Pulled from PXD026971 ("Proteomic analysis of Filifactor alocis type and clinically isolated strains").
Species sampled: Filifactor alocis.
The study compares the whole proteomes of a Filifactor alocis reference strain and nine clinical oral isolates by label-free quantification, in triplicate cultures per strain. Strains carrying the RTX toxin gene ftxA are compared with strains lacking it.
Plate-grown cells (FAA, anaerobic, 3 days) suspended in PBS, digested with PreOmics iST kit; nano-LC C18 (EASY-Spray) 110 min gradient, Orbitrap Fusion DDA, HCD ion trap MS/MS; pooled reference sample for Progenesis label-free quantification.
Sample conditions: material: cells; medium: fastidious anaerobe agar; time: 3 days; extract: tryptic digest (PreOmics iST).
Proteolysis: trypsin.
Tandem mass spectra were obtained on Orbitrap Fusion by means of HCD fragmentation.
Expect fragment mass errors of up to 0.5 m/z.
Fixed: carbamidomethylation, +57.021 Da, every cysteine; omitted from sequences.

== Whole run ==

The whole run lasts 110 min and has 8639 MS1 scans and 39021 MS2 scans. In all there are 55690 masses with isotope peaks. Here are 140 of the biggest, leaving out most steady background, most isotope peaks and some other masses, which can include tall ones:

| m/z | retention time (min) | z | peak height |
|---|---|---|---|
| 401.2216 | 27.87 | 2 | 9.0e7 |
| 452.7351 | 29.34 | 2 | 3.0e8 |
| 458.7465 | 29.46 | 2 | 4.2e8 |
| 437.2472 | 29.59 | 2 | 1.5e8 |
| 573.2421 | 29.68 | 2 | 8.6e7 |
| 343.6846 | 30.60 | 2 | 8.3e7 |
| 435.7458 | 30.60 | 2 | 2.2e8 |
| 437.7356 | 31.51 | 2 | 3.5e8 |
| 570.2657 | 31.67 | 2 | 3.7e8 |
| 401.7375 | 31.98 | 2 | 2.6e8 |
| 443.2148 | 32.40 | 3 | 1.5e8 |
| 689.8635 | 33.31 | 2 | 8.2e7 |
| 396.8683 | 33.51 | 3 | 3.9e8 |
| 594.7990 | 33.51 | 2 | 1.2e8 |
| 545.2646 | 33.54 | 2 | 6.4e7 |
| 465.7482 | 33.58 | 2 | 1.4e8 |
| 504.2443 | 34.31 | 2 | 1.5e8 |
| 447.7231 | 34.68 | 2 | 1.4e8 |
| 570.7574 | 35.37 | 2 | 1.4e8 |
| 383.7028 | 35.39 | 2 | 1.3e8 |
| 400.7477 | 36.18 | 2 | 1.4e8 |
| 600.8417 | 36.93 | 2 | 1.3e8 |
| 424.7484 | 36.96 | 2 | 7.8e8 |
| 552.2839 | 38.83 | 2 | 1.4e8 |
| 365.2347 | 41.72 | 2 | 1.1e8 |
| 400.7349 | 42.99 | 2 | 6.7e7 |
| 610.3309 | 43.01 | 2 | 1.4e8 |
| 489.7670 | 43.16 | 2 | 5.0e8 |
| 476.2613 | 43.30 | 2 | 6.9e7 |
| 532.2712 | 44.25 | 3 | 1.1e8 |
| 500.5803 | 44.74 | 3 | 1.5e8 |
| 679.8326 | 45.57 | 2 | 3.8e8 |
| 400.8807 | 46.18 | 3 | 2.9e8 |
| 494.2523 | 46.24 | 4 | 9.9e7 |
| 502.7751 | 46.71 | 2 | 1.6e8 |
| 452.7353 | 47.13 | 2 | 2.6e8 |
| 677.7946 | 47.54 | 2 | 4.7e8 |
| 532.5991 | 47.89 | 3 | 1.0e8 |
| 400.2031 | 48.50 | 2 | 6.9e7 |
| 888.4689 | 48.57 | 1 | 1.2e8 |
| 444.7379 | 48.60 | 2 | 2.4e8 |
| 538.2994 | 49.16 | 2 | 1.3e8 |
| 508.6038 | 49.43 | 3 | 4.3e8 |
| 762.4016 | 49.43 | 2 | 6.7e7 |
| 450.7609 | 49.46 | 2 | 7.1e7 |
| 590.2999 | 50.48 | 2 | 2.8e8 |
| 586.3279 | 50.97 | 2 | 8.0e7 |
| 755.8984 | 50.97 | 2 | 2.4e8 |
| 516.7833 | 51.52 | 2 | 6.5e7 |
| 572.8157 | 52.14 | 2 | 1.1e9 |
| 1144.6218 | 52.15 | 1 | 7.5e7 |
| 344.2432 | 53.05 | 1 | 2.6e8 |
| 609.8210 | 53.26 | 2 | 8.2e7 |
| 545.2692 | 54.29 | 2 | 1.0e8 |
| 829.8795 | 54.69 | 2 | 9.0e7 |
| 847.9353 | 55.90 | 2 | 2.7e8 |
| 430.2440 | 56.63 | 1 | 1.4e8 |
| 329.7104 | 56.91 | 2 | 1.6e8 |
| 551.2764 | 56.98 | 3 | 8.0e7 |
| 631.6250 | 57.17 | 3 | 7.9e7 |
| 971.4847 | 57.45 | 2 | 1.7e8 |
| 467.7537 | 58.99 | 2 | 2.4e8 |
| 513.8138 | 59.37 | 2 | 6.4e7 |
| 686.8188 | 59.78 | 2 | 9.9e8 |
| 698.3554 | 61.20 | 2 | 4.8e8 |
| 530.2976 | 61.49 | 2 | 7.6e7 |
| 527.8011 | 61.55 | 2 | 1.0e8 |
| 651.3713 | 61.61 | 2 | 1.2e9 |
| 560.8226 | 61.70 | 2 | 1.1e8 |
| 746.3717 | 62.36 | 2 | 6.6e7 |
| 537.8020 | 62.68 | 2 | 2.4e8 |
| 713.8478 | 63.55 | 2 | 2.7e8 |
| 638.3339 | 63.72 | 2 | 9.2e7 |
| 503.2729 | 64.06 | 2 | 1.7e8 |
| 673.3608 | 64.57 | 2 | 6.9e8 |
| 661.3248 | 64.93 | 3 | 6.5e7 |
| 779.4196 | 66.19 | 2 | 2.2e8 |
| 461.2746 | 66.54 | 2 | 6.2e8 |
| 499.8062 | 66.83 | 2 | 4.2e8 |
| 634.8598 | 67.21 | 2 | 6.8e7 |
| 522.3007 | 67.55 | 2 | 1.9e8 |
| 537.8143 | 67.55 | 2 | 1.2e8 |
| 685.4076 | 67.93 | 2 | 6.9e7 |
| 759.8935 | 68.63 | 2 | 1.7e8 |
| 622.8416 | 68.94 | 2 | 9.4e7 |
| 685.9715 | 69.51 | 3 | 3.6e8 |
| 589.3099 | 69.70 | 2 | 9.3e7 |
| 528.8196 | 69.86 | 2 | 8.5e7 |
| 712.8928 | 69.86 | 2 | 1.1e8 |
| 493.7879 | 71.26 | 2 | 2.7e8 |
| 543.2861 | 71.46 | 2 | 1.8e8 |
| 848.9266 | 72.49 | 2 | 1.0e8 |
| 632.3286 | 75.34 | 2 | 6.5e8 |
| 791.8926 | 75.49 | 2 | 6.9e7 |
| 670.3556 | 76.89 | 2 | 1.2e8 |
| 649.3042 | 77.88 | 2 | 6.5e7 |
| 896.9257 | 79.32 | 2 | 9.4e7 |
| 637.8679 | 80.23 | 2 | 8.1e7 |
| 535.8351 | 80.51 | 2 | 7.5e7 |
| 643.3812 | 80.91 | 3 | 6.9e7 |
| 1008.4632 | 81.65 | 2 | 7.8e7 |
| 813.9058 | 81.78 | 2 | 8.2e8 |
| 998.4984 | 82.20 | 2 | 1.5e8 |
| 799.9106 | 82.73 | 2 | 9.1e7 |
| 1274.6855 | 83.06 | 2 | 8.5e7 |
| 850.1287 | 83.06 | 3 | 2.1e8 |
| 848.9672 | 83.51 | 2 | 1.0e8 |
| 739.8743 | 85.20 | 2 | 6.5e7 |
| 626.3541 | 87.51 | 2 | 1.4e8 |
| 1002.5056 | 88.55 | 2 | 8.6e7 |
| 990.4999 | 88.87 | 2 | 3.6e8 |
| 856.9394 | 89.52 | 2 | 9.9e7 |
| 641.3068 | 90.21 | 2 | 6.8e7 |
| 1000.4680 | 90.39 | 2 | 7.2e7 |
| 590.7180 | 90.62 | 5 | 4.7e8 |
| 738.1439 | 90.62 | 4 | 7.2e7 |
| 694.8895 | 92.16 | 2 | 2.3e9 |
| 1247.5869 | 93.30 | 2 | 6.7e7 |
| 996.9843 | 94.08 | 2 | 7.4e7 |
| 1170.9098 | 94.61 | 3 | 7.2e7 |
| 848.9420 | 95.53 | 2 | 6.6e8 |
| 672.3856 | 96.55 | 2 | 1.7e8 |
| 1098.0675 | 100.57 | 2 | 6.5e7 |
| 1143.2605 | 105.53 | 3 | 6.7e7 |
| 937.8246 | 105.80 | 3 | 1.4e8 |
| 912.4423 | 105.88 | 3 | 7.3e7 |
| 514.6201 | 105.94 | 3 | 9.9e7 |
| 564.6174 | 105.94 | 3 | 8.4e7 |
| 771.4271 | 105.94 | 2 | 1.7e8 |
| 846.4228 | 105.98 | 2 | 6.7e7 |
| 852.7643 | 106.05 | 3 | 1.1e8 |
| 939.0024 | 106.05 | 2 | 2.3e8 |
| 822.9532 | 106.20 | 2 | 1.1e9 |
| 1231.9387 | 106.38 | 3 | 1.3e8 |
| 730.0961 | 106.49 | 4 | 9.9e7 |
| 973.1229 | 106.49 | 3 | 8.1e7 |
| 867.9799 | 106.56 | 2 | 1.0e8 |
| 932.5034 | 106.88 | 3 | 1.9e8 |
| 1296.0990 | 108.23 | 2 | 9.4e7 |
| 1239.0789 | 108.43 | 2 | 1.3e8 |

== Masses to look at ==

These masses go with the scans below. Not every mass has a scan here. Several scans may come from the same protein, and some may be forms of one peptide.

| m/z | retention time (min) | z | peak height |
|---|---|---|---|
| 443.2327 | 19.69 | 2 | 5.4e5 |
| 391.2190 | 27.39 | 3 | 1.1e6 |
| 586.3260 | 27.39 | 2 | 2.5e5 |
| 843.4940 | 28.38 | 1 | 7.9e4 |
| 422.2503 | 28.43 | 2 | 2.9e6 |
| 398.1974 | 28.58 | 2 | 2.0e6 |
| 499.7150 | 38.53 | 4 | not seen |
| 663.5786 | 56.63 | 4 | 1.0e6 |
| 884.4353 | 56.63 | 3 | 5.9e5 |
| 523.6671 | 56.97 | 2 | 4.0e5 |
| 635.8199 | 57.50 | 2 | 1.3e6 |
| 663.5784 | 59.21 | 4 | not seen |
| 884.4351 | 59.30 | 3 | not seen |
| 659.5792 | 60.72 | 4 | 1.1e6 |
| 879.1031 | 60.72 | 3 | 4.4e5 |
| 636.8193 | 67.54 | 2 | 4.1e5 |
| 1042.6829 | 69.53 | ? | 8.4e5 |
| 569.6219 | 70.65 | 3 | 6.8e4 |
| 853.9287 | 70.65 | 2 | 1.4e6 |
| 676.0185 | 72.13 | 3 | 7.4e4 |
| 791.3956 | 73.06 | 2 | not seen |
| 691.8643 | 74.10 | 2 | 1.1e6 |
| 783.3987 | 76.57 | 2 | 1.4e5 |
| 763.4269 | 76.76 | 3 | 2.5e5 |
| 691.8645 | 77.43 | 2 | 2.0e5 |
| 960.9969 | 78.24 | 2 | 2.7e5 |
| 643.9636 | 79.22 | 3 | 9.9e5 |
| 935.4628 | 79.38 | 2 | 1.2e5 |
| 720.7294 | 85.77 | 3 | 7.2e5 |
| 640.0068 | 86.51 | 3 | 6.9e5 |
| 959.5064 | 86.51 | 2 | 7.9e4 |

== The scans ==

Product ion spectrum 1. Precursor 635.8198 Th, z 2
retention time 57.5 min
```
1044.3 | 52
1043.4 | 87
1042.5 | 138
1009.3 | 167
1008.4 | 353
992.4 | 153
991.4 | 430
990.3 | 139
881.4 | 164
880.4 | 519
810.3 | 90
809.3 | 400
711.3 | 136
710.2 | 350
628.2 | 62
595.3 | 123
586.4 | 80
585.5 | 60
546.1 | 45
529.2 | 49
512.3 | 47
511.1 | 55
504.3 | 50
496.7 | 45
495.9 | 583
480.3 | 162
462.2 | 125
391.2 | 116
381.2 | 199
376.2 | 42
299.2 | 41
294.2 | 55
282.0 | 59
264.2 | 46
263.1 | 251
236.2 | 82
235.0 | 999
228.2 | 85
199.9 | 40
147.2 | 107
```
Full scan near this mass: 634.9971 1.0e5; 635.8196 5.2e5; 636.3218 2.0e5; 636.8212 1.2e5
Ranked matches:
1. YVQAVDDVSFK 0.99
Marked peaks: y1+ 147.2, a2+ 235.0, b2+ 263.1, y2+ 294.2, y3+ 381.2, b3+ 391.2, b4+ 462.2, y4+ 480.3, y9-H2O++ 495.9, y5+ 595.3, y6+ 710.2, y6+ isotope 711.3, y7+ 809.3, y7+ isotope 810.3, y8+ 880.4, y8+ isotope 881.4, y9+ 1008.4, y9+ isotope 1009.3

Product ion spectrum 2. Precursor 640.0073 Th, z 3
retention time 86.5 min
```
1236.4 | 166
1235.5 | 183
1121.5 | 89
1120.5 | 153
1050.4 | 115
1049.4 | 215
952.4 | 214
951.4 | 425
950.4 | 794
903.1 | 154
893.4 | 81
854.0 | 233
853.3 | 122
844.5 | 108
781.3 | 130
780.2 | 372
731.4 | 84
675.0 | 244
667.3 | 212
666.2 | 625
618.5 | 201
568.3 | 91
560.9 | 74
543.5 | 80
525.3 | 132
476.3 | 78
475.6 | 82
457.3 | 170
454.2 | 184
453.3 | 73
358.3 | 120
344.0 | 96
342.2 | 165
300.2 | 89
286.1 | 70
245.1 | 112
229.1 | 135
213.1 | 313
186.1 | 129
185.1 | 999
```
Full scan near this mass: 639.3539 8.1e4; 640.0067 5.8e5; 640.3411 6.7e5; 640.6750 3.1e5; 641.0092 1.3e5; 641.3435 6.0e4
Ranked matches:
1. IVEDLLDAVGLNPDHAAR 0.99
Marked peaks: a2+ 185.1, b2+ 213.1, y2-NH3+ or b4++ 229.1, b5++ 286.1, b3+ 342.2, y4+ 454.2, b4+ 457.3, y9++ or b9-H2O++ 475.6, y10++ 525.3, y12++ 618.5, y6+ 666.2, y6+ isotope 667.3, y13++ 675.0, y14++ 731.4, y7+ 780.2, y7+ isotope 781.3, y16-H2O++ 844.5, y16++ 853.3, y8+ 893.4, y17++ 903.1, y9+ 950.4, y9+ isotope 951.4, y10+ 1049.4, y10+ isotope 1050.4, y11+ 1120.5, y11+ isotope 1121.5, y12+ 1235.5, y12+ isotope 1236.4

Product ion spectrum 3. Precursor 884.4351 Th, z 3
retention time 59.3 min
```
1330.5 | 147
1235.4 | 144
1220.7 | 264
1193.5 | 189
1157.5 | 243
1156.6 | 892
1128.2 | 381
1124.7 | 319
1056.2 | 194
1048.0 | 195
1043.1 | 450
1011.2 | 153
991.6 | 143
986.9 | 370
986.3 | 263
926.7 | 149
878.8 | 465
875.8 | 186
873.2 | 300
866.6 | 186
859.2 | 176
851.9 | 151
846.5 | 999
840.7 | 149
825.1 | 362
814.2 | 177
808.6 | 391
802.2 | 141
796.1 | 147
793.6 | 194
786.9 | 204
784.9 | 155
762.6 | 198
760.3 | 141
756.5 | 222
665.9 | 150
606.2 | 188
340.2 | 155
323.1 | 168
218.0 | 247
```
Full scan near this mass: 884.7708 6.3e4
Ranked matches:
1. NPQGGIIEQEAAIHHSNVM(ox)LYDAK 0.90
Marked peaks: y2+ 218.0, b3-NH3+ 323.1, b3+ 340.2, y11++ 665.9, y6+ 756.5, y14++ 793.6, y22+++ 814.2, y23+++ 846.5, precursor-H2O+++ 878.8, y17++ 986.9, y18++ 1043.1, y20++ 1128.2, y21++ 1156.6, y10+ 1193.5, y22++ 1220.7, y11+ 1330.5

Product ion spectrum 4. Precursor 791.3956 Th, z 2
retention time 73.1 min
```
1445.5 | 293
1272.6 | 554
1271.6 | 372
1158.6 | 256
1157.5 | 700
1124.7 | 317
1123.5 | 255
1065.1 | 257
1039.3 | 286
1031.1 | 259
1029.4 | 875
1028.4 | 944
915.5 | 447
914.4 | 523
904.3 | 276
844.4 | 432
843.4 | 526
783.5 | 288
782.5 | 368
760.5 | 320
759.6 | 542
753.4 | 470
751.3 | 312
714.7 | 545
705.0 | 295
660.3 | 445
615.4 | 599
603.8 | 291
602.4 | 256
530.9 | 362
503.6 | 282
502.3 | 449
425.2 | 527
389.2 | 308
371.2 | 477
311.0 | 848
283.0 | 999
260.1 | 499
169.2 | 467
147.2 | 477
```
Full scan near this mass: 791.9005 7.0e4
Ranked matches:
1. M(ox)YNENAEVLLEIK 0.99
Marked peaks: y1+ 147.2, y2+ 260.1, a2+ 283.0, b2+ 311.0, y3+ 389.2, b3+ 425.2, y4+ 502.3, y5+ 615.4, y6+ 714.7, precursor-H2O++ 782.5, y7+ 843.4, y8+ 914.4, y9+ 1028.4, y10+ 1157.5, y10+ isotope 1158.6, y11+ 1271.6

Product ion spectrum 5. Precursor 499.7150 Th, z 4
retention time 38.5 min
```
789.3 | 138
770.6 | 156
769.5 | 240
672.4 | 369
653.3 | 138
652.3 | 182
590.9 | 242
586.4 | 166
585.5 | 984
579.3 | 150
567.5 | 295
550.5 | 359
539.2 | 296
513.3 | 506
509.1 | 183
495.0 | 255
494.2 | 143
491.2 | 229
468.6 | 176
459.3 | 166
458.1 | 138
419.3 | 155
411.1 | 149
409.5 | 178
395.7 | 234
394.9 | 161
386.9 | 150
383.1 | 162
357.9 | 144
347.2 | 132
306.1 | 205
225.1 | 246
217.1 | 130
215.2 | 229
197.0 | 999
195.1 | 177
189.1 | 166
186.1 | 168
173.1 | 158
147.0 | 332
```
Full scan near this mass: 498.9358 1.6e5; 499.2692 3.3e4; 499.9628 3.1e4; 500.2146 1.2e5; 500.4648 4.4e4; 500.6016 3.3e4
Ranked matches:
1. ELSEGHYCACHLYNDK 0.99
Marked peaks: y1+ 147.0, b2-H2O+ 225.1, b4+ 459.3, y12+++ 513.3, y4+ 539.2, y14+++ 585.5, y9++ 590.9, y5+ 652.3, y10++ 672.4, y12++ 769.5, y6+ 789.3

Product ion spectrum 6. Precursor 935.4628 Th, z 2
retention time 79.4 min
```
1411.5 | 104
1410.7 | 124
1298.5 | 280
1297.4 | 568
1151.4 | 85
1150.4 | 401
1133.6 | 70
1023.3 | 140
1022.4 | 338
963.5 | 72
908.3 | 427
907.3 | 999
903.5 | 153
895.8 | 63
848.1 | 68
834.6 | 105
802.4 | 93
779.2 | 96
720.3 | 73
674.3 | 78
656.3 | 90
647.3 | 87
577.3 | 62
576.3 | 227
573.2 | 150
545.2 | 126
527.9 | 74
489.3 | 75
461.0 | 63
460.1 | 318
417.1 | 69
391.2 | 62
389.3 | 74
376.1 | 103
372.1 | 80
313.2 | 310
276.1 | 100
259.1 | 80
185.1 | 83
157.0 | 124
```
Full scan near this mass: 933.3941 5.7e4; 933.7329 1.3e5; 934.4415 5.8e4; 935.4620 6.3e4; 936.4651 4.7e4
Ranked matches:
1. AIQM(ox)IFQDPYASLNSR 0.99
Marked peaks: a2+ or y1-H2O+ 157.0, b2+ 185.1, b3+ 313.2, y3+ 376.1, b4+ 460.1, b4+ isotope 461.0, y4+ 489.3, a5+ 545.2, b5+ 573.2, y5+ 576.3, y5+ isotope 577.3, y6+ 647.3, b6+ 720.3, y13++ 779.2, y14-H2O++ 834.6, y8+ 907.3, y8+ isotope 908.3, b8+ 963.5, y9+ 1022.4, y9+ isotope 1023.3, y10-NH3+ 1133.6, y10+ 1150.4, y10+ isotope 1151.4, y11+ 1297.4, y11+ isotope 1298.5, y12+ 1410.7, y12+ isotope 1411.5

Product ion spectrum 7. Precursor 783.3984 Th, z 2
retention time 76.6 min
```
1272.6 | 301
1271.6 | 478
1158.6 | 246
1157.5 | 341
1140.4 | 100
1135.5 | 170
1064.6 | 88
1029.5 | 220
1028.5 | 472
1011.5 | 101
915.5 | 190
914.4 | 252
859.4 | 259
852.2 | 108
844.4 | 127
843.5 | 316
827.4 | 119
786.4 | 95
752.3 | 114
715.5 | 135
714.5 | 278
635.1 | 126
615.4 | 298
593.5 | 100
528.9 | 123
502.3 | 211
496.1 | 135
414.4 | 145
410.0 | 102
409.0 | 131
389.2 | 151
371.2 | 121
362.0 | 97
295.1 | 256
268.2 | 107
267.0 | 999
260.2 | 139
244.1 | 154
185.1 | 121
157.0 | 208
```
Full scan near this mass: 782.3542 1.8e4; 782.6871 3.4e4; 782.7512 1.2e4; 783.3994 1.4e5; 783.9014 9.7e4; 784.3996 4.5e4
Against scan 4, the neutral mass is about 15.99 Da lighter. The peaks in common include that scan's y4+, y5+, y6+, y7+, y8+, y9+, y10+ and y11+. Moved by the same mass: that scan's b2+ to 295.1, b3+ to 409.0.
Ranked matches:
1. MYNENAEVLLEIK 0.99
Marked peaks: y2+ 260.2, a2+ 267.0, b2+ 295.1, y3-H2O+ 371.2, y3+ 389.2, b3+ 409.0, y4+ 502.3, y5+ 615.4, b5-NH3+ 635.1, y6+ 714.5, y6+ isotope 715.5, y7+ 843.5, y7+ isotope 844.4, b7+ 852.2, y8+ 914.4, y8+ isotope 915.5, y9-NH3+ 1011.5, y9+ 1028.5, y9+ isotope 1029.5, b9+ 1064.6, y10+ 1157.5, y10+ isotope 1158.6, y11+ 1271.6, y11+ isotope 1272.6

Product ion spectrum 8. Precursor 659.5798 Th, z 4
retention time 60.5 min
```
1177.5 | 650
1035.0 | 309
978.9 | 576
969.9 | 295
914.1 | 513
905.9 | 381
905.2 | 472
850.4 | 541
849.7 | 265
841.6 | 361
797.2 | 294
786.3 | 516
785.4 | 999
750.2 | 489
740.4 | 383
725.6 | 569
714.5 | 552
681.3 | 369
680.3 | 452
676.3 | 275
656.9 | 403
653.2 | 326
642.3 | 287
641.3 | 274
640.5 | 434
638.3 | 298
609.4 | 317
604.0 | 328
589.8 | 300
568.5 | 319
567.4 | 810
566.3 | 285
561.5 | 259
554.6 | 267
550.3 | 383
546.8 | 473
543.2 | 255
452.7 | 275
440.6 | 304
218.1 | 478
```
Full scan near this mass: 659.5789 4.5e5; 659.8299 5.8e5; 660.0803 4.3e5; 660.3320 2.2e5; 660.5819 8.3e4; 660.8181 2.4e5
Compared with scan 3, the neutral mass is about 15.99 Da lighter. Shared peaks include scan 3's y2+. Shifted by that mass, divided by the ion's charge: that scan's y6+ to 740.4, y10+ to 1177.5, y14++ to 785.4, y17++ to 978.9, y18++ to 1035.0.
Ranked matches:
1. NPQGGIIEQEAAIHHSNVMLYDAK 0.99
Marked peaks: y2+ 218.1, b6+ 567.4, b6+ isotope 568.5, y5+ 609.4, b19+++ 676.3, b7+ 680.3, y12++ 714.5, y6+ 740.4, y13++ 750.2, y14++ 785.4, y15++ 850.4, y16++ 914.1, y17-NH3++ or y17-H2O++ 969.9, y17++ 978.9, y18++ 1035.0, y10+ 1177.5

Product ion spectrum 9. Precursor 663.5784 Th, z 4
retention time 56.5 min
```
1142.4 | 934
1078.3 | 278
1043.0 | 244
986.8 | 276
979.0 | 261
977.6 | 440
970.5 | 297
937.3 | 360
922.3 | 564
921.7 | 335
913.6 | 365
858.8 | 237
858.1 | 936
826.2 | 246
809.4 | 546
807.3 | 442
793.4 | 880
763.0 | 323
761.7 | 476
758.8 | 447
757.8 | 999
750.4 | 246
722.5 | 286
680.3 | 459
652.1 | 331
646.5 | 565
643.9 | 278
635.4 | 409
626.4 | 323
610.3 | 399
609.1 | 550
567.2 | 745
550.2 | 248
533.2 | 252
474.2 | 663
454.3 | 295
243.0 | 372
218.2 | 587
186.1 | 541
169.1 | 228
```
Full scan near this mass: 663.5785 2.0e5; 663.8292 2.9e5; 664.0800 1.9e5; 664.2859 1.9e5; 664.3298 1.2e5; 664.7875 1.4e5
The same neutral mass as scan 3, in a different charge state, but 3 min earlier. Recurring here: that scan's y2+, y14++, y17++ and y18++.
Ranked matches:
1. NPQGGIIEQEAAIHHSNVM(ox)LYDAK 0.90
Marked peaks: y2+ 218.2, b5+ 454.3, b6-NH3+ 550.2, b6+ 567.2, y5+ 609.1, b7+ 680.3, y12++ 722.5, y13++ 757.8, y14++ 793.4, b8+ 809.4, y15++ 858.1, y16++ 922.3, b9+ 937.3, y17++ 986.8, y18++ 1043.0, b20++ 1078.3

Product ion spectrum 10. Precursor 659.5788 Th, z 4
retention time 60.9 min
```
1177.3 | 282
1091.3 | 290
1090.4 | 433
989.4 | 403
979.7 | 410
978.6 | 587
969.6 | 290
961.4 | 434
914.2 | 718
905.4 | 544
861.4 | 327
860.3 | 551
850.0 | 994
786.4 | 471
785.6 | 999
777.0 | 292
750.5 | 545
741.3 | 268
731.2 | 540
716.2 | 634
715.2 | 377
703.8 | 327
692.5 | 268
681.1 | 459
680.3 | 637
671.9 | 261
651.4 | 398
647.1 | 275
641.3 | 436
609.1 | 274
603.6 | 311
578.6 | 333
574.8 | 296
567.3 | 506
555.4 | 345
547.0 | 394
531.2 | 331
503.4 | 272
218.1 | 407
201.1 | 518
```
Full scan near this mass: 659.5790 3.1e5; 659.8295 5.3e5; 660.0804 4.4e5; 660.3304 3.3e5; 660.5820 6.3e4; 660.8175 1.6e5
Same precursor as scan 8 and at about the same time. Shared peaks include scan 8's b7+, y2+, y5+, y10+, y14++, y15++, y16++ and y17++.
Ranked matches:
1. NPQGGIIEQEAAIHHSNVMLYDAK 0.90
Marked peaks: y2+ 218.1, b6+ 567.3, y5+ 609.1, b7+ 680.3, y14++ 785.6, y15++ 850.0, y16++ 914.2, y17-H2O++ 969.6, y17++ 978.6, y10+ 1177.3

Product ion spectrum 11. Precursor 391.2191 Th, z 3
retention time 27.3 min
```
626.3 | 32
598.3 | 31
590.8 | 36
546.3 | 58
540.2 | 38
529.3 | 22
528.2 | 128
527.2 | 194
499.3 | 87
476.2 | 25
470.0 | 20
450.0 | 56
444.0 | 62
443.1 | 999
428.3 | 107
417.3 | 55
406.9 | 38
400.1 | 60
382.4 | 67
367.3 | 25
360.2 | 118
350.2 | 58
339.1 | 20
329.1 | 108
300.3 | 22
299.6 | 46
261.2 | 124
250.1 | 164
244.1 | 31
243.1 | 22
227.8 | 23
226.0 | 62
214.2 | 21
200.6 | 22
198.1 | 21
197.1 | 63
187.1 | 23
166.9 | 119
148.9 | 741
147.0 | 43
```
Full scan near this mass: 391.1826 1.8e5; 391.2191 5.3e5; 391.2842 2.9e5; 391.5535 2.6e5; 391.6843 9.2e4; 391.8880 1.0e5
Ranked matches:
1. GDRVVVEGVNK 0.99
Marked peaks: y1+ 147.0, y2+ 261.2, b3+ 329.1, y3+ 360.2, y4+ 417.3, b4+ 428.3, b5+ 527.2, y5+ 546.3, b6+ 626.3

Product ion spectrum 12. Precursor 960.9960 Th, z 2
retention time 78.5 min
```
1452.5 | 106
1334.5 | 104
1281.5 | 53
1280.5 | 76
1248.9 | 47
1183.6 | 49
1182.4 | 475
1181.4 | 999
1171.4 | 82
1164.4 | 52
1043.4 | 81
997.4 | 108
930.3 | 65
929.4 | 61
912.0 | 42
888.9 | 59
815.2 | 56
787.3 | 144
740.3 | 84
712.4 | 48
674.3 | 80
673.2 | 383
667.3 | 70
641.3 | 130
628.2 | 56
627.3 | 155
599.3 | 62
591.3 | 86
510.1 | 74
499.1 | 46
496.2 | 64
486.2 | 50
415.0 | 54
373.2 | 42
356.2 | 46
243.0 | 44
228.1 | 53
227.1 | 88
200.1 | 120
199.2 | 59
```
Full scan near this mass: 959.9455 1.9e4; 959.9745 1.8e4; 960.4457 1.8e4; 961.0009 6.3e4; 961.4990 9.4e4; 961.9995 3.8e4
Ranked matches:
1. ILLEGDVPSPINPPSGCR 0.90
Marked peaks: b2+ 227.1, y9++ 499.1, y11++ 591.3, b6+ 641.3, y6+ 673.2, y6+ isotope 674.3, a7+ 712.4, b7+ 740.3, y7+ 787.3, y9+ 997.4, y11-NH3+ 1164.4, y11+ 1181.4, y11+ isotope 1182.4, y12+ 1280.5, y12+ isotope 1281.5, y14+ 1452.5

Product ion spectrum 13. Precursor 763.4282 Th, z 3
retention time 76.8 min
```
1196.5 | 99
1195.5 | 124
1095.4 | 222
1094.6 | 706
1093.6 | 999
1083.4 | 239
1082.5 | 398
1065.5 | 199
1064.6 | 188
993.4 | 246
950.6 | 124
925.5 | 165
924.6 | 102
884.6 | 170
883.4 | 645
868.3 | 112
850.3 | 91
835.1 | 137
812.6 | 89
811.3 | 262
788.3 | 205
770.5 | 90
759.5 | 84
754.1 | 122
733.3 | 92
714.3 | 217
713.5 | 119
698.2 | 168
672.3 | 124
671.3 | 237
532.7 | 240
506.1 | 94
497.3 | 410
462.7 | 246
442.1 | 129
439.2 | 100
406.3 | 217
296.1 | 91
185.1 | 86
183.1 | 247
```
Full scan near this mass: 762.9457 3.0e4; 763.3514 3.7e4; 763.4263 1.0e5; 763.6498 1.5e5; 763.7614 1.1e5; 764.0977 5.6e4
Ranked matches:
1. HPYTQALLSAIPIPDPEVAKK 0.90
Marked peaks: b7++ 406.3, y8++ 442.1, b8++ 462.7, b9-H2O++ 497.3, b10-H2O++ 532.7, y6+ 671.3, y6+ isotope 672.3, b6+ 698.2, b7+ 811.3, y8+ 883.4, y8+ isotope 884.6, b8+ 924.6, b9-H2O+ 993.4, b10-NH3+ 1065.5, b10+ 1082.5, b10+ isotope 1083.4, y10+ 1093.6, y10+ isotope 1094.6, b11+ 1195.5, b11+ isotope 1196.5

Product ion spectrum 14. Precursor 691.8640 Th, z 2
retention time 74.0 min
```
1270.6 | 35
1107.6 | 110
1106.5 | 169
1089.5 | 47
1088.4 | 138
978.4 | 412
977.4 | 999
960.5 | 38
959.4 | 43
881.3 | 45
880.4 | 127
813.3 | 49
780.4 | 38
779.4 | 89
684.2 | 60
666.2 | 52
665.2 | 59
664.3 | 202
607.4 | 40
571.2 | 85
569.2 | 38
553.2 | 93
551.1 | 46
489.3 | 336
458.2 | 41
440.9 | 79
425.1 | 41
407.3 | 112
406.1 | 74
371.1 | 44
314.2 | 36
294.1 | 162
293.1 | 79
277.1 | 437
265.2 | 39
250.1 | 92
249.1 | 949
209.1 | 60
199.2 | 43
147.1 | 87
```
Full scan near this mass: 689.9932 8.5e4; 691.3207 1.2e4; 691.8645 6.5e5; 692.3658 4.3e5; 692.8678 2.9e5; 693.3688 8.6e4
Ranked matches:
1. LYEPTDGSIIFK 0.99
Marked peaks: y1+ 147.1, a2+ 249.1, b2+ 277.1, y2+ 294.1, b3+ 406.1, y3+ 407.3, y8++ 440.9, y9++ 489.3, y5+ 607.4, y6+ 664.3, y6+ isotope 665.2, y7+ 779.4, y7+ isotope 780.4, y8+ 880.4, y8+ isotope 881.3, y9+ 977.4, y9+ isotope 978.4, y10-H2O+ 1088.4, y10+ 1106.5, y10+ isotope 1107.6

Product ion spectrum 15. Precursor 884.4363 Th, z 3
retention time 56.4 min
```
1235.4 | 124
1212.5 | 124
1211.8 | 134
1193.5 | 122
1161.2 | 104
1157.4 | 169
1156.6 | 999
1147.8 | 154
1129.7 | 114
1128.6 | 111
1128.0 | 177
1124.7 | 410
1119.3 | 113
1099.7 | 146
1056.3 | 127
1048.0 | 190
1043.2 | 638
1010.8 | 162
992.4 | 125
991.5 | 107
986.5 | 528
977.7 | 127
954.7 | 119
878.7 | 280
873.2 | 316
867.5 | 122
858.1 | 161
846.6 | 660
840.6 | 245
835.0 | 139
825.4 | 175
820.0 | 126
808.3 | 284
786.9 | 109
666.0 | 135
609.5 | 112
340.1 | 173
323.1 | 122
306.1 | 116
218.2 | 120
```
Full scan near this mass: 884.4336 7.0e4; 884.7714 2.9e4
Same neutral mass as scan 9, in a different charge state and at about the same time. The peaks in common include that scan's y2+, y5+, y15++, y17++ and y18++.
Ranked matches:
1. NPQGGIIEQEAAIHHSNVM(ox)LYDAK 0.90
Marked peaks: y2+ 218.2, b3-NH3+ 323.1, b3+ 340.1, y5+ 609.5, y11++ 666.0, y23+++ 846.6, y15++ 858.1, precursor-H2O+++ 878.7, y17++ 986.5, y18++ 1043.2, y9+ 1056.3, y19++ 1099.7, y20++ 1128.0, y21-H2O++ 1147.8, y21++ 1156.6, y10+ 1193.5

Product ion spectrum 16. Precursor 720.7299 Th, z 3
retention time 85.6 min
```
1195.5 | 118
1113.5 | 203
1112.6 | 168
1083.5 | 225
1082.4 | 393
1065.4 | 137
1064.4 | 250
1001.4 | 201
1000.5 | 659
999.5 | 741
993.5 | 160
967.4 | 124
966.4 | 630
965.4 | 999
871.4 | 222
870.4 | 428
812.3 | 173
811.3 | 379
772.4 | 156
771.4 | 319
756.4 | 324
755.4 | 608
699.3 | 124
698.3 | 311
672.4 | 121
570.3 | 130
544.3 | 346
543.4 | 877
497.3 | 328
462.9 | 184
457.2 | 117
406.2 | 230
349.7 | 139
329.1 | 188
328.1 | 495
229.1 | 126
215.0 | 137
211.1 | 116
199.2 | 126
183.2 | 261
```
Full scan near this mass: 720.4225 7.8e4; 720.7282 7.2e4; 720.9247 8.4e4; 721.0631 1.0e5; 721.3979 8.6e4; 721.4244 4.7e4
Compared with scan 13, this peptide measures about 128.09 Da lighter. Recurring here: scan 13's b6+, b7+, b7++, b8++, b10+ and b11+. Shifted by that mass: that scan's y6+ to 543.4 (y5+ here), y8+ to 755.4 (y7+ here), y10+ to 965.4 (y9+ here).
Ranked matches:
1. HPYTQALLSAIPIPDPEVAK 0.90
Marked peaks: b6++ 349.7, b7++ 406.2, b8++ 462.9, y5+ 543.4, y5+ isotope 544.3, b6+ 698.3, b6+ isotope 699.3, y7+ 755.4, y7+ isotope 756.4, b7+ 811.3, b7+ isotope 812.3, y9+ 965.4, y9+ isotope 966.4, b9-H2O+ 993.5, b10-H2O+ 1064.4, b10-H2O+ isotope 1065.4, b10+ 1082.4, b10+ isotope 1083.5, b11+ 1195.5

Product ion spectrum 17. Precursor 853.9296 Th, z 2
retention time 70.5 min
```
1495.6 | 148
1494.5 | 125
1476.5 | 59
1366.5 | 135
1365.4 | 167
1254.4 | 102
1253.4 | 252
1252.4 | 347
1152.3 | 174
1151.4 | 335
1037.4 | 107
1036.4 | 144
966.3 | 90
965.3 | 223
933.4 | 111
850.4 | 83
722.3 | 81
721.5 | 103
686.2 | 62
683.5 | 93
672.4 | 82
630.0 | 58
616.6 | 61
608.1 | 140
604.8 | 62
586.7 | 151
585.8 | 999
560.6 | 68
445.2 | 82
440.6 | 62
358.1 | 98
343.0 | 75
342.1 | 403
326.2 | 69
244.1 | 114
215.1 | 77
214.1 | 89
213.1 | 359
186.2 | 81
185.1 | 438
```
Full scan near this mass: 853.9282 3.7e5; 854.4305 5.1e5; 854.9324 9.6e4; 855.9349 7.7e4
Ranked matches:
1. IVELTDADELYSNPK 0.99
Marked peaks: a2+ 185.1, b2+ 213.1, y2+ 244.1, b3+ 342.1, y3+ 358.1, y4+ 445.2, y5+ 608.1, y12++ 683.5, y7+ 850.4, y8+ 965.3, y8+ isotope 966.3, y9+ 1036.4, y9+ isotope 1037.4, y10+ 1151.4, y10+ isotope 1152.3, y11+ 1252.4, y11+ isotope 1253.4, y12+ 1365.4, y12+ isotope 1366.5, y13-H2O+ 1476.5, y13+ 1494.5

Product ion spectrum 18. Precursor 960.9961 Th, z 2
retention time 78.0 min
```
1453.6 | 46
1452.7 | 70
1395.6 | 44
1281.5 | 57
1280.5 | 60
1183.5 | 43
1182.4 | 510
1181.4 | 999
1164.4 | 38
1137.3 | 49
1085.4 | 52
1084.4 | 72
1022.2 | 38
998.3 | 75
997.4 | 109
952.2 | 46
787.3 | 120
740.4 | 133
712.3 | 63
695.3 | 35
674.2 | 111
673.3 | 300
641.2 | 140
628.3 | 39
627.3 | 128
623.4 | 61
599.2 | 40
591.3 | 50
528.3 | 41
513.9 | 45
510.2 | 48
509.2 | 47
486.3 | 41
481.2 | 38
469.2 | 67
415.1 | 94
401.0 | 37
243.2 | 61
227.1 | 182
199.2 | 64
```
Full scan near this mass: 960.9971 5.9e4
The same precursor as scan 12 and at about the same time. Shared peaks include scan 12's b7+, y6+, y7+, y9+, y11+, y11++, y12+ and y14+.
Ranked matches:
1. ILLEGDVPSPINPPSGCR 0.99
Marked peaks: b2+ 227.1, b4+ 469.2, b5-NH3+ 509.2, y11++ 591.3, b6-H2O+ 623.4, b6+ 641.2, y6+ 673.3, y6+ isotope 674.2, a7+ 712.3, b7+ 740.4, y7+ 787.3, y9+ 997.4, y9+ isotope 998.3, y10+ 1084.4, y10+ isotope 1085.4, y11-NH3+ 1164.4, y11+ 1181.4, y11+ isotope 1182.4, y12+ 1280.5, y12+ isotope 1281.5, y13+ 1395.6, y14+ 1452.7, y14+ isotope 1453.6

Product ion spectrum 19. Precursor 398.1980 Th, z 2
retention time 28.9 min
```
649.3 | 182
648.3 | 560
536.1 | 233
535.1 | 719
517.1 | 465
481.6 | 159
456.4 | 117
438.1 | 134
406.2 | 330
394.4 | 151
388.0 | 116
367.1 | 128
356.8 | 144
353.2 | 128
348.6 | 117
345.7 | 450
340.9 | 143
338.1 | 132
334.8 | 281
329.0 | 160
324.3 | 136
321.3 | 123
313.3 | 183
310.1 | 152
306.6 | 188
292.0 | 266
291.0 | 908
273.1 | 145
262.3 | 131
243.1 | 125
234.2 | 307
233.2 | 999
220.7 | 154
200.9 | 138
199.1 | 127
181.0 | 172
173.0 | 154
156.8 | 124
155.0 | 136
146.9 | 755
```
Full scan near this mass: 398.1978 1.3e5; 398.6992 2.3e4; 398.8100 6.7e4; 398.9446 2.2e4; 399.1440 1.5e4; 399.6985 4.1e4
Ranked matches:
1. FLEDGSK 0.99
Marked peaks: y1+ 146.9, a2+ 233.2, y2+ 234.2, b2-H2O+ 243.1, y3+ 291.0, y4+ 406.2, y5+ 535.1, y5+ isotope 536.1, y6+ 648.3

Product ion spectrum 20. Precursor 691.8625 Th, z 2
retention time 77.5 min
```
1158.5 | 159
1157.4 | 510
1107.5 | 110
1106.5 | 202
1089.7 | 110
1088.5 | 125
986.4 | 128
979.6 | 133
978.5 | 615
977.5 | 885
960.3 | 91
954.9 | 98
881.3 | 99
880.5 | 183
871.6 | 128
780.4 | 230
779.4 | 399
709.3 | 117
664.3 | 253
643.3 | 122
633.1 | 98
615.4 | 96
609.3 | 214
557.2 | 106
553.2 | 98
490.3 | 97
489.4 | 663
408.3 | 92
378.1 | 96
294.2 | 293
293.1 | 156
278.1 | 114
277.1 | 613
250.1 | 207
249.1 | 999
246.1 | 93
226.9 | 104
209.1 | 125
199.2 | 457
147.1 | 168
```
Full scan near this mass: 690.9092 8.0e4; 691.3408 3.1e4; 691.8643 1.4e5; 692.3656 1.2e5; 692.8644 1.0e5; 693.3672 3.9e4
Same precursor as scan 14, but 3 min later. Shared peaks include that scan's y1+, y2+, y6+, y7+, y8+, y9+, y9++ and y10+.
Ranked matches:
1. LYEPTDGSIIFK 0.99
Marked peaks: y1+ 147.1, a2+ 249.1, b2+ 277.1, y2+ 294.2, a3+ 378.1, y9++ 489.4, y6+ 664.3, y7+ 779.4, y7+ isotope 780.4, y8+ 880.5, y8+ isotope 881.3, y9+ 977.5, y9+ isotope 978.5, y10-H2O+ 1088.5, y10+ 1106.5, y10+ isotope 1107.5

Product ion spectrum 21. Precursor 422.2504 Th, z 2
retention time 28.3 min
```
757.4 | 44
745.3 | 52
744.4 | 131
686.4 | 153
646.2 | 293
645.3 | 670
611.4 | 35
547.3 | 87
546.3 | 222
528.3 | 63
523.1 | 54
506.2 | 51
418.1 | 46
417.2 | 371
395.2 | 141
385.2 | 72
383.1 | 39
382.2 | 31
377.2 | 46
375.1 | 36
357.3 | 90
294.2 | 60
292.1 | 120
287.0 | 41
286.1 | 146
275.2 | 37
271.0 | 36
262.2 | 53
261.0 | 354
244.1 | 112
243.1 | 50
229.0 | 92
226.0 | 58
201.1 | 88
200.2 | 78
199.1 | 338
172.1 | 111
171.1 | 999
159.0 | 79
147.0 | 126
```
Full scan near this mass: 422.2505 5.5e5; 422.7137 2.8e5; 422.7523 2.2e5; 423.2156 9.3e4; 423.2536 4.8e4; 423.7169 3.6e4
Relative to scan 11, this peptide measures about 328.15 Da lighter. Shared peaks include that scan's y1+, y2+, y4+ and y5+. Moved by the same mass: that scan's b5+ to 199.1 (b2+ here).
Ranked matches:
1. VVVEGVNK 0.99
Marked peaks: y1+ 147.0, a2+ 171.1, b2+ 199.1, y2-H2O+ 243.1, y2-NH3+ 244.1, y2+ 261.0, y4+ 417.2, y4+ isotope 418.1, y5-H2O+ 528.3, y5+ 546.3, y5+ isotope 547.3, y6+ 645.3, y6+ isotope 646.2, y7+ 744.4, y7+ isotope 745.3

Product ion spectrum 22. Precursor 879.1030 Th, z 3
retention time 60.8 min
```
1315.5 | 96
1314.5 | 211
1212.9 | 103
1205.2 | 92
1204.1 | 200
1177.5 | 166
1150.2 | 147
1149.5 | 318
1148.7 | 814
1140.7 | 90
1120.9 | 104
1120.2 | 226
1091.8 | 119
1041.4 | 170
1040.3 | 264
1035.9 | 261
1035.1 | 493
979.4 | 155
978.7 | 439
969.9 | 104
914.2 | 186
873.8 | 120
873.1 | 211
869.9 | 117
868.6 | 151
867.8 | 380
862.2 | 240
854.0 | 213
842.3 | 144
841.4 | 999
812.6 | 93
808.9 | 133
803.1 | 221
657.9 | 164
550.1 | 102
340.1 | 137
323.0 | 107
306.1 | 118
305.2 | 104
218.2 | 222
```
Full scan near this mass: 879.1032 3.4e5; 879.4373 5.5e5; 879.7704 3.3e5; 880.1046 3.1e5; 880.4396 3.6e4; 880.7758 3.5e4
The same neutral mass as scan 10, at another charge and at about the same time. The peaks in common include that scan's y2+, y10+, y16++ and y17++.
Ranked matches:
1. NPQGGIIEQEAAIHHSNVMLYDAK 0.99
Marked peaks: y2+ 218.2, y5++ 305.2, b3+ 340.1, b6-NH3+ 550.1, y11++ 657.9, y22+++ 808.9, precursor-H2O+++ 873.1, y16++ 914.2, y17-NH3++ or y17-H2O++ 969.9, y17++ 978.7, y18++ 1035.1, y19++ 1091.8, y20++ 1120.2, y21++ 1148.7, y10+ 1177.5, y22-NH3++ or y22-H2O++ 1204.1, y22++ 1212.9, y11+ 1314.5, y11+ isotope 1315.5

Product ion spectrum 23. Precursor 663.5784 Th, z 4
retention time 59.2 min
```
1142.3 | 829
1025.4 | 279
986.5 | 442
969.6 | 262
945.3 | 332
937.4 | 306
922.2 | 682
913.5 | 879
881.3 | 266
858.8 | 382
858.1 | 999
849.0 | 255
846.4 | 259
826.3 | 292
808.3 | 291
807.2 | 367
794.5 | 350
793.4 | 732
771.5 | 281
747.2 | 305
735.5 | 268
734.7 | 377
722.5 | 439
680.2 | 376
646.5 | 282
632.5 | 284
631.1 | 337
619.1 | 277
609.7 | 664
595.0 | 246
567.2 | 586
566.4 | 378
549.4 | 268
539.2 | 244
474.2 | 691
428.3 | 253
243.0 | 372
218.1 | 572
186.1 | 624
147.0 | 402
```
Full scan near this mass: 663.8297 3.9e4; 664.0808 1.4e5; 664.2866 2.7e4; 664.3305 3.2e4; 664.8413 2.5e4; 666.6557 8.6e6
Same precursor as scan 9, but 3 min later. Recurring here: that scan's b7+, b9+, y2+, y12++, y14++, y15++, y16++ and y17++.
Ranked matches:
1. NPQGGIIEQEAAIHHSNVM(ox)LYDAK 0.99
Marked peaks: y1+ 147.0, y2+ 218.1, y7++ 428.3, a6+ 539.2, b6+ 567.2, b7+ 680.2, y12++ 722.5, y21+++ 771.5, y14++ 793.4, y23+++ 846.4, y15-H2O++ 849.0, y15++ 858.1, y16++ 922.2, b9+ 937.4, y8+ 969.6, y17++ 986.5

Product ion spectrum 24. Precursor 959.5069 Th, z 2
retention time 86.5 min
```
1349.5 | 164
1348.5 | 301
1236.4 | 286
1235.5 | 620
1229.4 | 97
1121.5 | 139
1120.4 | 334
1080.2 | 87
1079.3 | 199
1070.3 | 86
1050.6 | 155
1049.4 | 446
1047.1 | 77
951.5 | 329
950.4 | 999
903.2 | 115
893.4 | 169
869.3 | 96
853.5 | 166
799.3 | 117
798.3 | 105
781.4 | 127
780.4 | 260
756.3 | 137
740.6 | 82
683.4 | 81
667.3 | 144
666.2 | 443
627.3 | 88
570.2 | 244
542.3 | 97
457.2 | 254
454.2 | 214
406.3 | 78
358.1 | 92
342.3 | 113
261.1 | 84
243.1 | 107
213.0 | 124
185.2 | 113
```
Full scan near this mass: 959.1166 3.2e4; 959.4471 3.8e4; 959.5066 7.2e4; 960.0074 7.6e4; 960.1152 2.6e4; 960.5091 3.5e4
The same neutral mass as scan 2, at another charge and at about the same time. Shared peaks include scan 2's y4+, y6+, y8+, y10+, y11+, y12+, y16++ and y17++.
Ranked matches:
1. IVEDLLDAVGLNPDHAAR 0.99
Marked peaks: a2+ 185.2, b2+ 213.0, y4+ 454.2, b4+ 457.2, a5+ 542.3, b5+ 570.2, y6+ 666.2, y6+ isotope 667.3, b6+ 683.4, b7-H2O+ or y7+ 780.4, b7+ 798.3, y16++ 853.5, b8+ 869.3, y8+ 893.4, y17++ 903.2, y10+ 1049.4, y10+ isotope 1050.6, y11+ 1120.4, y11+ isotope 1121.5, y12+ 1235.5, y12+ isotope 1236.4, y13+ 1348.5

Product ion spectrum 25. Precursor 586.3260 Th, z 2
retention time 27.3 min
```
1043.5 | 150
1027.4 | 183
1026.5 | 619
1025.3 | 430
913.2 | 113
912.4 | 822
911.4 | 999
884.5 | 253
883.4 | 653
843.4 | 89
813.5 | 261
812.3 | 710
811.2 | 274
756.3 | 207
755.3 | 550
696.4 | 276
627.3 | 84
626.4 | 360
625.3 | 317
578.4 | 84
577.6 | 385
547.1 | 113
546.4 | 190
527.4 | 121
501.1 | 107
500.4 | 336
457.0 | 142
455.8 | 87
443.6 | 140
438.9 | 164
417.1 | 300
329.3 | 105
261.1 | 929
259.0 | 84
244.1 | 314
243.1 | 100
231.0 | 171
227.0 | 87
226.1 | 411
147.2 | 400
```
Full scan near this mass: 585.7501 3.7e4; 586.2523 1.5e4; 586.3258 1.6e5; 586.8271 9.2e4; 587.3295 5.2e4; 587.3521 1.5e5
The same neutral mass as scan 11, at another charge and at about the same time. The peaks in common include that scan's b3+, b5+, b6+, y1+, y2+, y4+ and y5+.
Ranked matches:
1. GDRVVVEGVNK 0.99
Marked peaks: y1+ 147.2, y2-H2O+ 243.1, y2+ 261.1, b3+ 329.3, y4+ 417.1, y9++ 500.4, b5+ 527.4, y5+ 546.4, precursor-H2O++ 577.6, b6+ 626.4, b6+ isotope 627.3, b7+ 755.3, b7+ isotope 756.3, b8+ 812.3, b8+ isotope 813.5, y8+ 843.4, b9+ 911.4, b10+ 1025.3

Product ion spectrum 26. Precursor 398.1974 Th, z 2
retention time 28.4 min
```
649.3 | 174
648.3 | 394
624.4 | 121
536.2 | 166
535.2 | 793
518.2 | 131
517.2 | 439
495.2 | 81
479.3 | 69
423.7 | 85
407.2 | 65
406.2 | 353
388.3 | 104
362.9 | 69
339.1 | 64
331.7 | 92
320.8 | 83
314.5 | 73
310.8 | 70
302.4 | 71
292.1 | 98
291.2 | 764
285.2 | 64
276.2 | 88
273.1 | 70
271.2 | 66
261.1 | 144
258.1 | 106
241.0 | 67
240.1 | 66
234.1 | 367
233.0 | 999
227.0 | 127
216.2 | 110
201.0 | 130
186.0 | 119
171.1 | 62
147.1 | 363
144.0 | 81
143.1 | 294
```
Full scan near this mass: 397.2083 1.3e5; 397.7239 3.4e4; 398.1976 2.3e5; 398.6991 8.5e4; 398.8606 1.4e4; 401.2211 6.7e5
Same precursor as scan 19 and at about the same time. The peaks in common include that scan's y1+, y3+, y4+, y5+ and y6+.
Ranked matches:
1. FLEDGSK 0.99
Marked peaks: y1+ 147.1, y2-H2O+ 216.2, a2+ 233.0, b2+ 261.1, y3-H2O+ 273.1, y3+ 291.2, y4+ 406.2, y4+ isotope 407.2, y5+ 535.2, y5+ isotope 536.2, y6+ 648.3, b6+ 649.3

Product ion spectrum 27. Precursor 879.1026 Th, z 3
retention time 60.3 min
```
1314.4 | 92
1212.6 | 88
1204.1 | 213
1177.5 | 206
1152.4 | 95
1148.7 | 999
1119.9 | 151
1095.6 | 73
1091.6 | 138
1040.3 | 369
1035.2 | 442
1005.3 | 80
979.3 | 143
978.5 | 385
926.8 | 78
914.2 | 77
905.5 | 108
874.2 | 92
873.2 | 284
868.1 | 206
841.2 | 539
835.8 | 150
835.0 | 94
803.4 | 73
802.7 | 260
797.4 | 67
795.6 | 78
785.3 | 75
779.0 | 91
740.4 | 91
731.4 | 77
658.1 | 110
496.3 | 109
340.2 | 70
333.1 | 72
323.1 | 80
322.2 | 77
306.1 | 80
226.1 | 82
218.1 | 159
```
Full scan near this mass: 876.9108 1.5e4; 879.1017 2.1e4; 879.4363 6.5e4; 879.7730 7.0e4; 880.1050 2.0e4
Same neutral mass as scan 10, at another charge. Shared peaks include that scan's y2+, y10+, y14++, y16++ and y17++.
Ranked matches:
1. NPQGGIIEQEAAIHHSNVMLYDAK 0.99
Marked peaks: y2+ 218.1, b3-H2O+ 322.2, b3-NH3+ 323.1, y3+ 333.1, b3+ 340.2, y4+ 496.3, y11++ 658.1, y6+ 740.4, y14++ 785.3, y23+++ 841.2, precursor-H2O+++ 873.2, y16++ 914.2, y17++ 978.5, y18++ 1035.2, y9+ 1040.3, y19++ 1091.6, y20++ 1119.9, y21++ 1148.7, b21++ 1152.4, y10+ 1177.5, y22++ 1212.6, y11+ 1314.4

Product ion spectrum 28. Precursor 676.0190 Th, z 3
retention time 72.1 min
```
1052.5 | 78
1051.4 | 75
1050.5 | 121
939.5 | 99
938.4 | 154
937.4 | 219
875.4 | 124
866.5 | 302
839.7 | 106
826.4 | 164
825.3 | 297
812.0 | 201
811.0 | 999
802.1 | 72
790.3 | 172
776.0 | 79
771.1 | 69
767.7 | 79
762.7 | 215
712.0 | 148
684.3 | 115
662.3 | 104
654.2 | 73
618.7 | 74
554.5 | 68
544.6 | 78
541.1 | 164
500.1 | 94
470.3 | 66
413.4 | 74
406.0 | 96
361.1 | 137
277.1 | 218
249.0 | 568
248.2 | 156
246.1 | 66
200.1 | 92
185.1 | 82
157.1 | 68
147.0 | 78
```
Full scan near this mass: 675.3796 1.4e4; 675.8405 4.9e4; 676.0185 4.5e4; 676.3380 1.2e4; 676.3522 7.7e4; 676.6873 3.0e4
Compared with scan 14, the neutral mass is about 643.32 Da heavier. The peaks in common include that scan's b2+, b3+ and y1+. Moved by the same mass, divided by the ion's charge: scan 14's y2+ to 937.4 (y8+ here), y3+ to 1050.5 (y9+ here), y8++ to 762.7 (y14++ here), y9++ to 811.0 (y15++ here).
Ranked matches:
1. LYEPTDGSIIFKGEDITK 0.99
Marked peaks: y1+ 147.0, y2+ 248.2, a2+ 249.0, b2+ 277.1, y3+ 361.1, b3+ 406.0, y15+++ 541.1, b11++ 618.7, y12++ 654.2, y6+ 662.3, y13++ 712.0, y14++ 762.7, b14++ 776.0, y7+ 790.3, y15++ 811.0, y16-H2O++ 866.5, y16++ 875.4, y8+ 937.4, y8+ isotope 938.4, y9+ 1050.5, y9+ isotope 1051.4

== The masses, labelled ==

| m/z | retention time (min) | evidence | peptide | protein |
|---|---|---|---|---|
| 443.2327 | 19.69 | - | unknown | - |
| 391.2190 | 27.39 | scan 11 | GDRVVVEGVNK | rplX |
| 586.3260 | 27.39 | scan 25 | GDRVVVEGVNK | rplX |
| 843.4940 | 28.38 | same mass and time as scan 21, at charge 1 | VVVEGVNK | rplX |
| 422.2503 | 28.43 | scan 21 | VVVEGVNK | rplX |
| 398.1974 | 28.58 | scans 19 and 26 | FLEDGSK | rplX |
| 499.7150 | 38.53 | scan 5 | ELSEGHYCACHLYNDK | ABC transporter, ATP-binding protein (D6GQ30) |
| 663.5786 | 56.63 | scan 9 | NPQGGIIEQEAAIHHSNVM(ox)LYDAK | rplX |
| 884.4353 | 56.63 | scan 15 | NPQGGIIEQEAAIHHSNVM(ox)LYDAK | rplX |
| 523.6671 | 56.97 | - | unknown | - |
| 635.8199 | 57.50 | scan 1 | YVQAVDDVSFK | ABC transporter, ATP-binding protein (D6GQ30) |
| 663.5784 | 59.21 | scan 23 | NPQGGIIEQEAAIHHSNVM(ox)LYDAK | rplX |
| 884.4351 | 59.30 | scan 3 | NPQGGIIEQEAAIHHSNVM(ox)LYDAK | rplX |
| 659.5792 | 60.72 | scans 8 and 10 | NPQGGIIEQEAAIHHSNVMLYDAK | rplX |
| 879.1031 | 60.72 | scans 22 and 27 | NPQGGIIEQEAAIHHSNVMLYDAK | rplX |
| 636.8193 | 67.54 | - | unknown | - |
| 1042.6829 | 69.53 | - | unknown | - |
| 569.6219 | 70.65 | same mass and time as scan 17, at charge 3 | IVELTDADELYSNPK | ABC transporter, ATP-binding protein (D6GQ30) |
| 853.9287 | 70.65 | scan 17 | IVELTDADELYSNPK | ABC transporter, ATP-binding protein (D6GQ30) |
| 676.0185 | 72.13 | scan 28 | LYEPTDGSIIFKGEDITK | ABC transporter, ATP-binding protein (D6GQ30) |
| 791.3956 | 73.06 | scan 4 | M(ox)YNENAEVLLEIK | ABC transporter, ATP-binding protein (D6GQ30) |
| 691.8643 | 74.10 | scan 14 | LYEPTDGSIIFK | ABC transporter, ATP-binding protein (D6GQ30) |
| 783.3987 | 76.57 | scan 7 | MYNENAEVLLEIK | ABC transporter, ATP-binding protein (D6GQ30) |
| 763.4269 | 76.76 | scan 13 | HPYTQALLSAIPIPDPEVAKK | ABC transporter, ATP-binding protein (D6GQ30) |
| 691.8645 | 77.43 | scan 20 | LYEPTDGSIIFK | ABC transporter, ATP-binding protein (D6GQ30) |
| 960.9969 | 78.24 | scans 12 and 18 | ILLEGDVPSPINPPSGCR | ABC transporter, ATP-binding protein (D6GQ30) |
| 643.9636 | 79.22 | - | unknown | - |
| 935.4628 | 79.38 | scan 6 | AIQM(ox)IFQDPYASLNSR | ABC transporter, ATP-binding protein (D6GQ30) |
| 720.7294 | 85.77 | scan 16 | HPYTQALLSAIPIPDPEVAK | ABC transporter, ATP-binding protein (D6GQ30) |
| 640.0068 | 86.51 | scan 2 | IVEDLLDAVGLNPDHAAR | ABC transporter, ATP-binding protein (D6GQ30) |
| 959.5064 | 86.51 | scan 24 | IVEDLLDAVGLNPDHAAR | ABC transporter, ATP-binding protein (D6GQ30) |

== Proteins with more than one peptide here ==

- Scans 1, 2, 4, 5, 6, 7, 12, 13, 14, 16, 17, 18, 20, 24 and 28: 11 peptides of ABC transporter, ATP-binding protein (HMPREF0389_00805, D6GQ30). These scans cover residues 1-13, 32-42, 69-86, 98-113, 138-155, 238-273, 277-294 and 315-330 of its 330 residues.
- Scans 3, 8, 9, 10, 11, 15, 19, 21, 22, 23, 25, 26 and 27: 4 peptides of Large ribosomal subunit protein uL24 (rplX, D6GQ61). These scans cover residues 28-38, 49-72 and 83-89 of its 100 residues.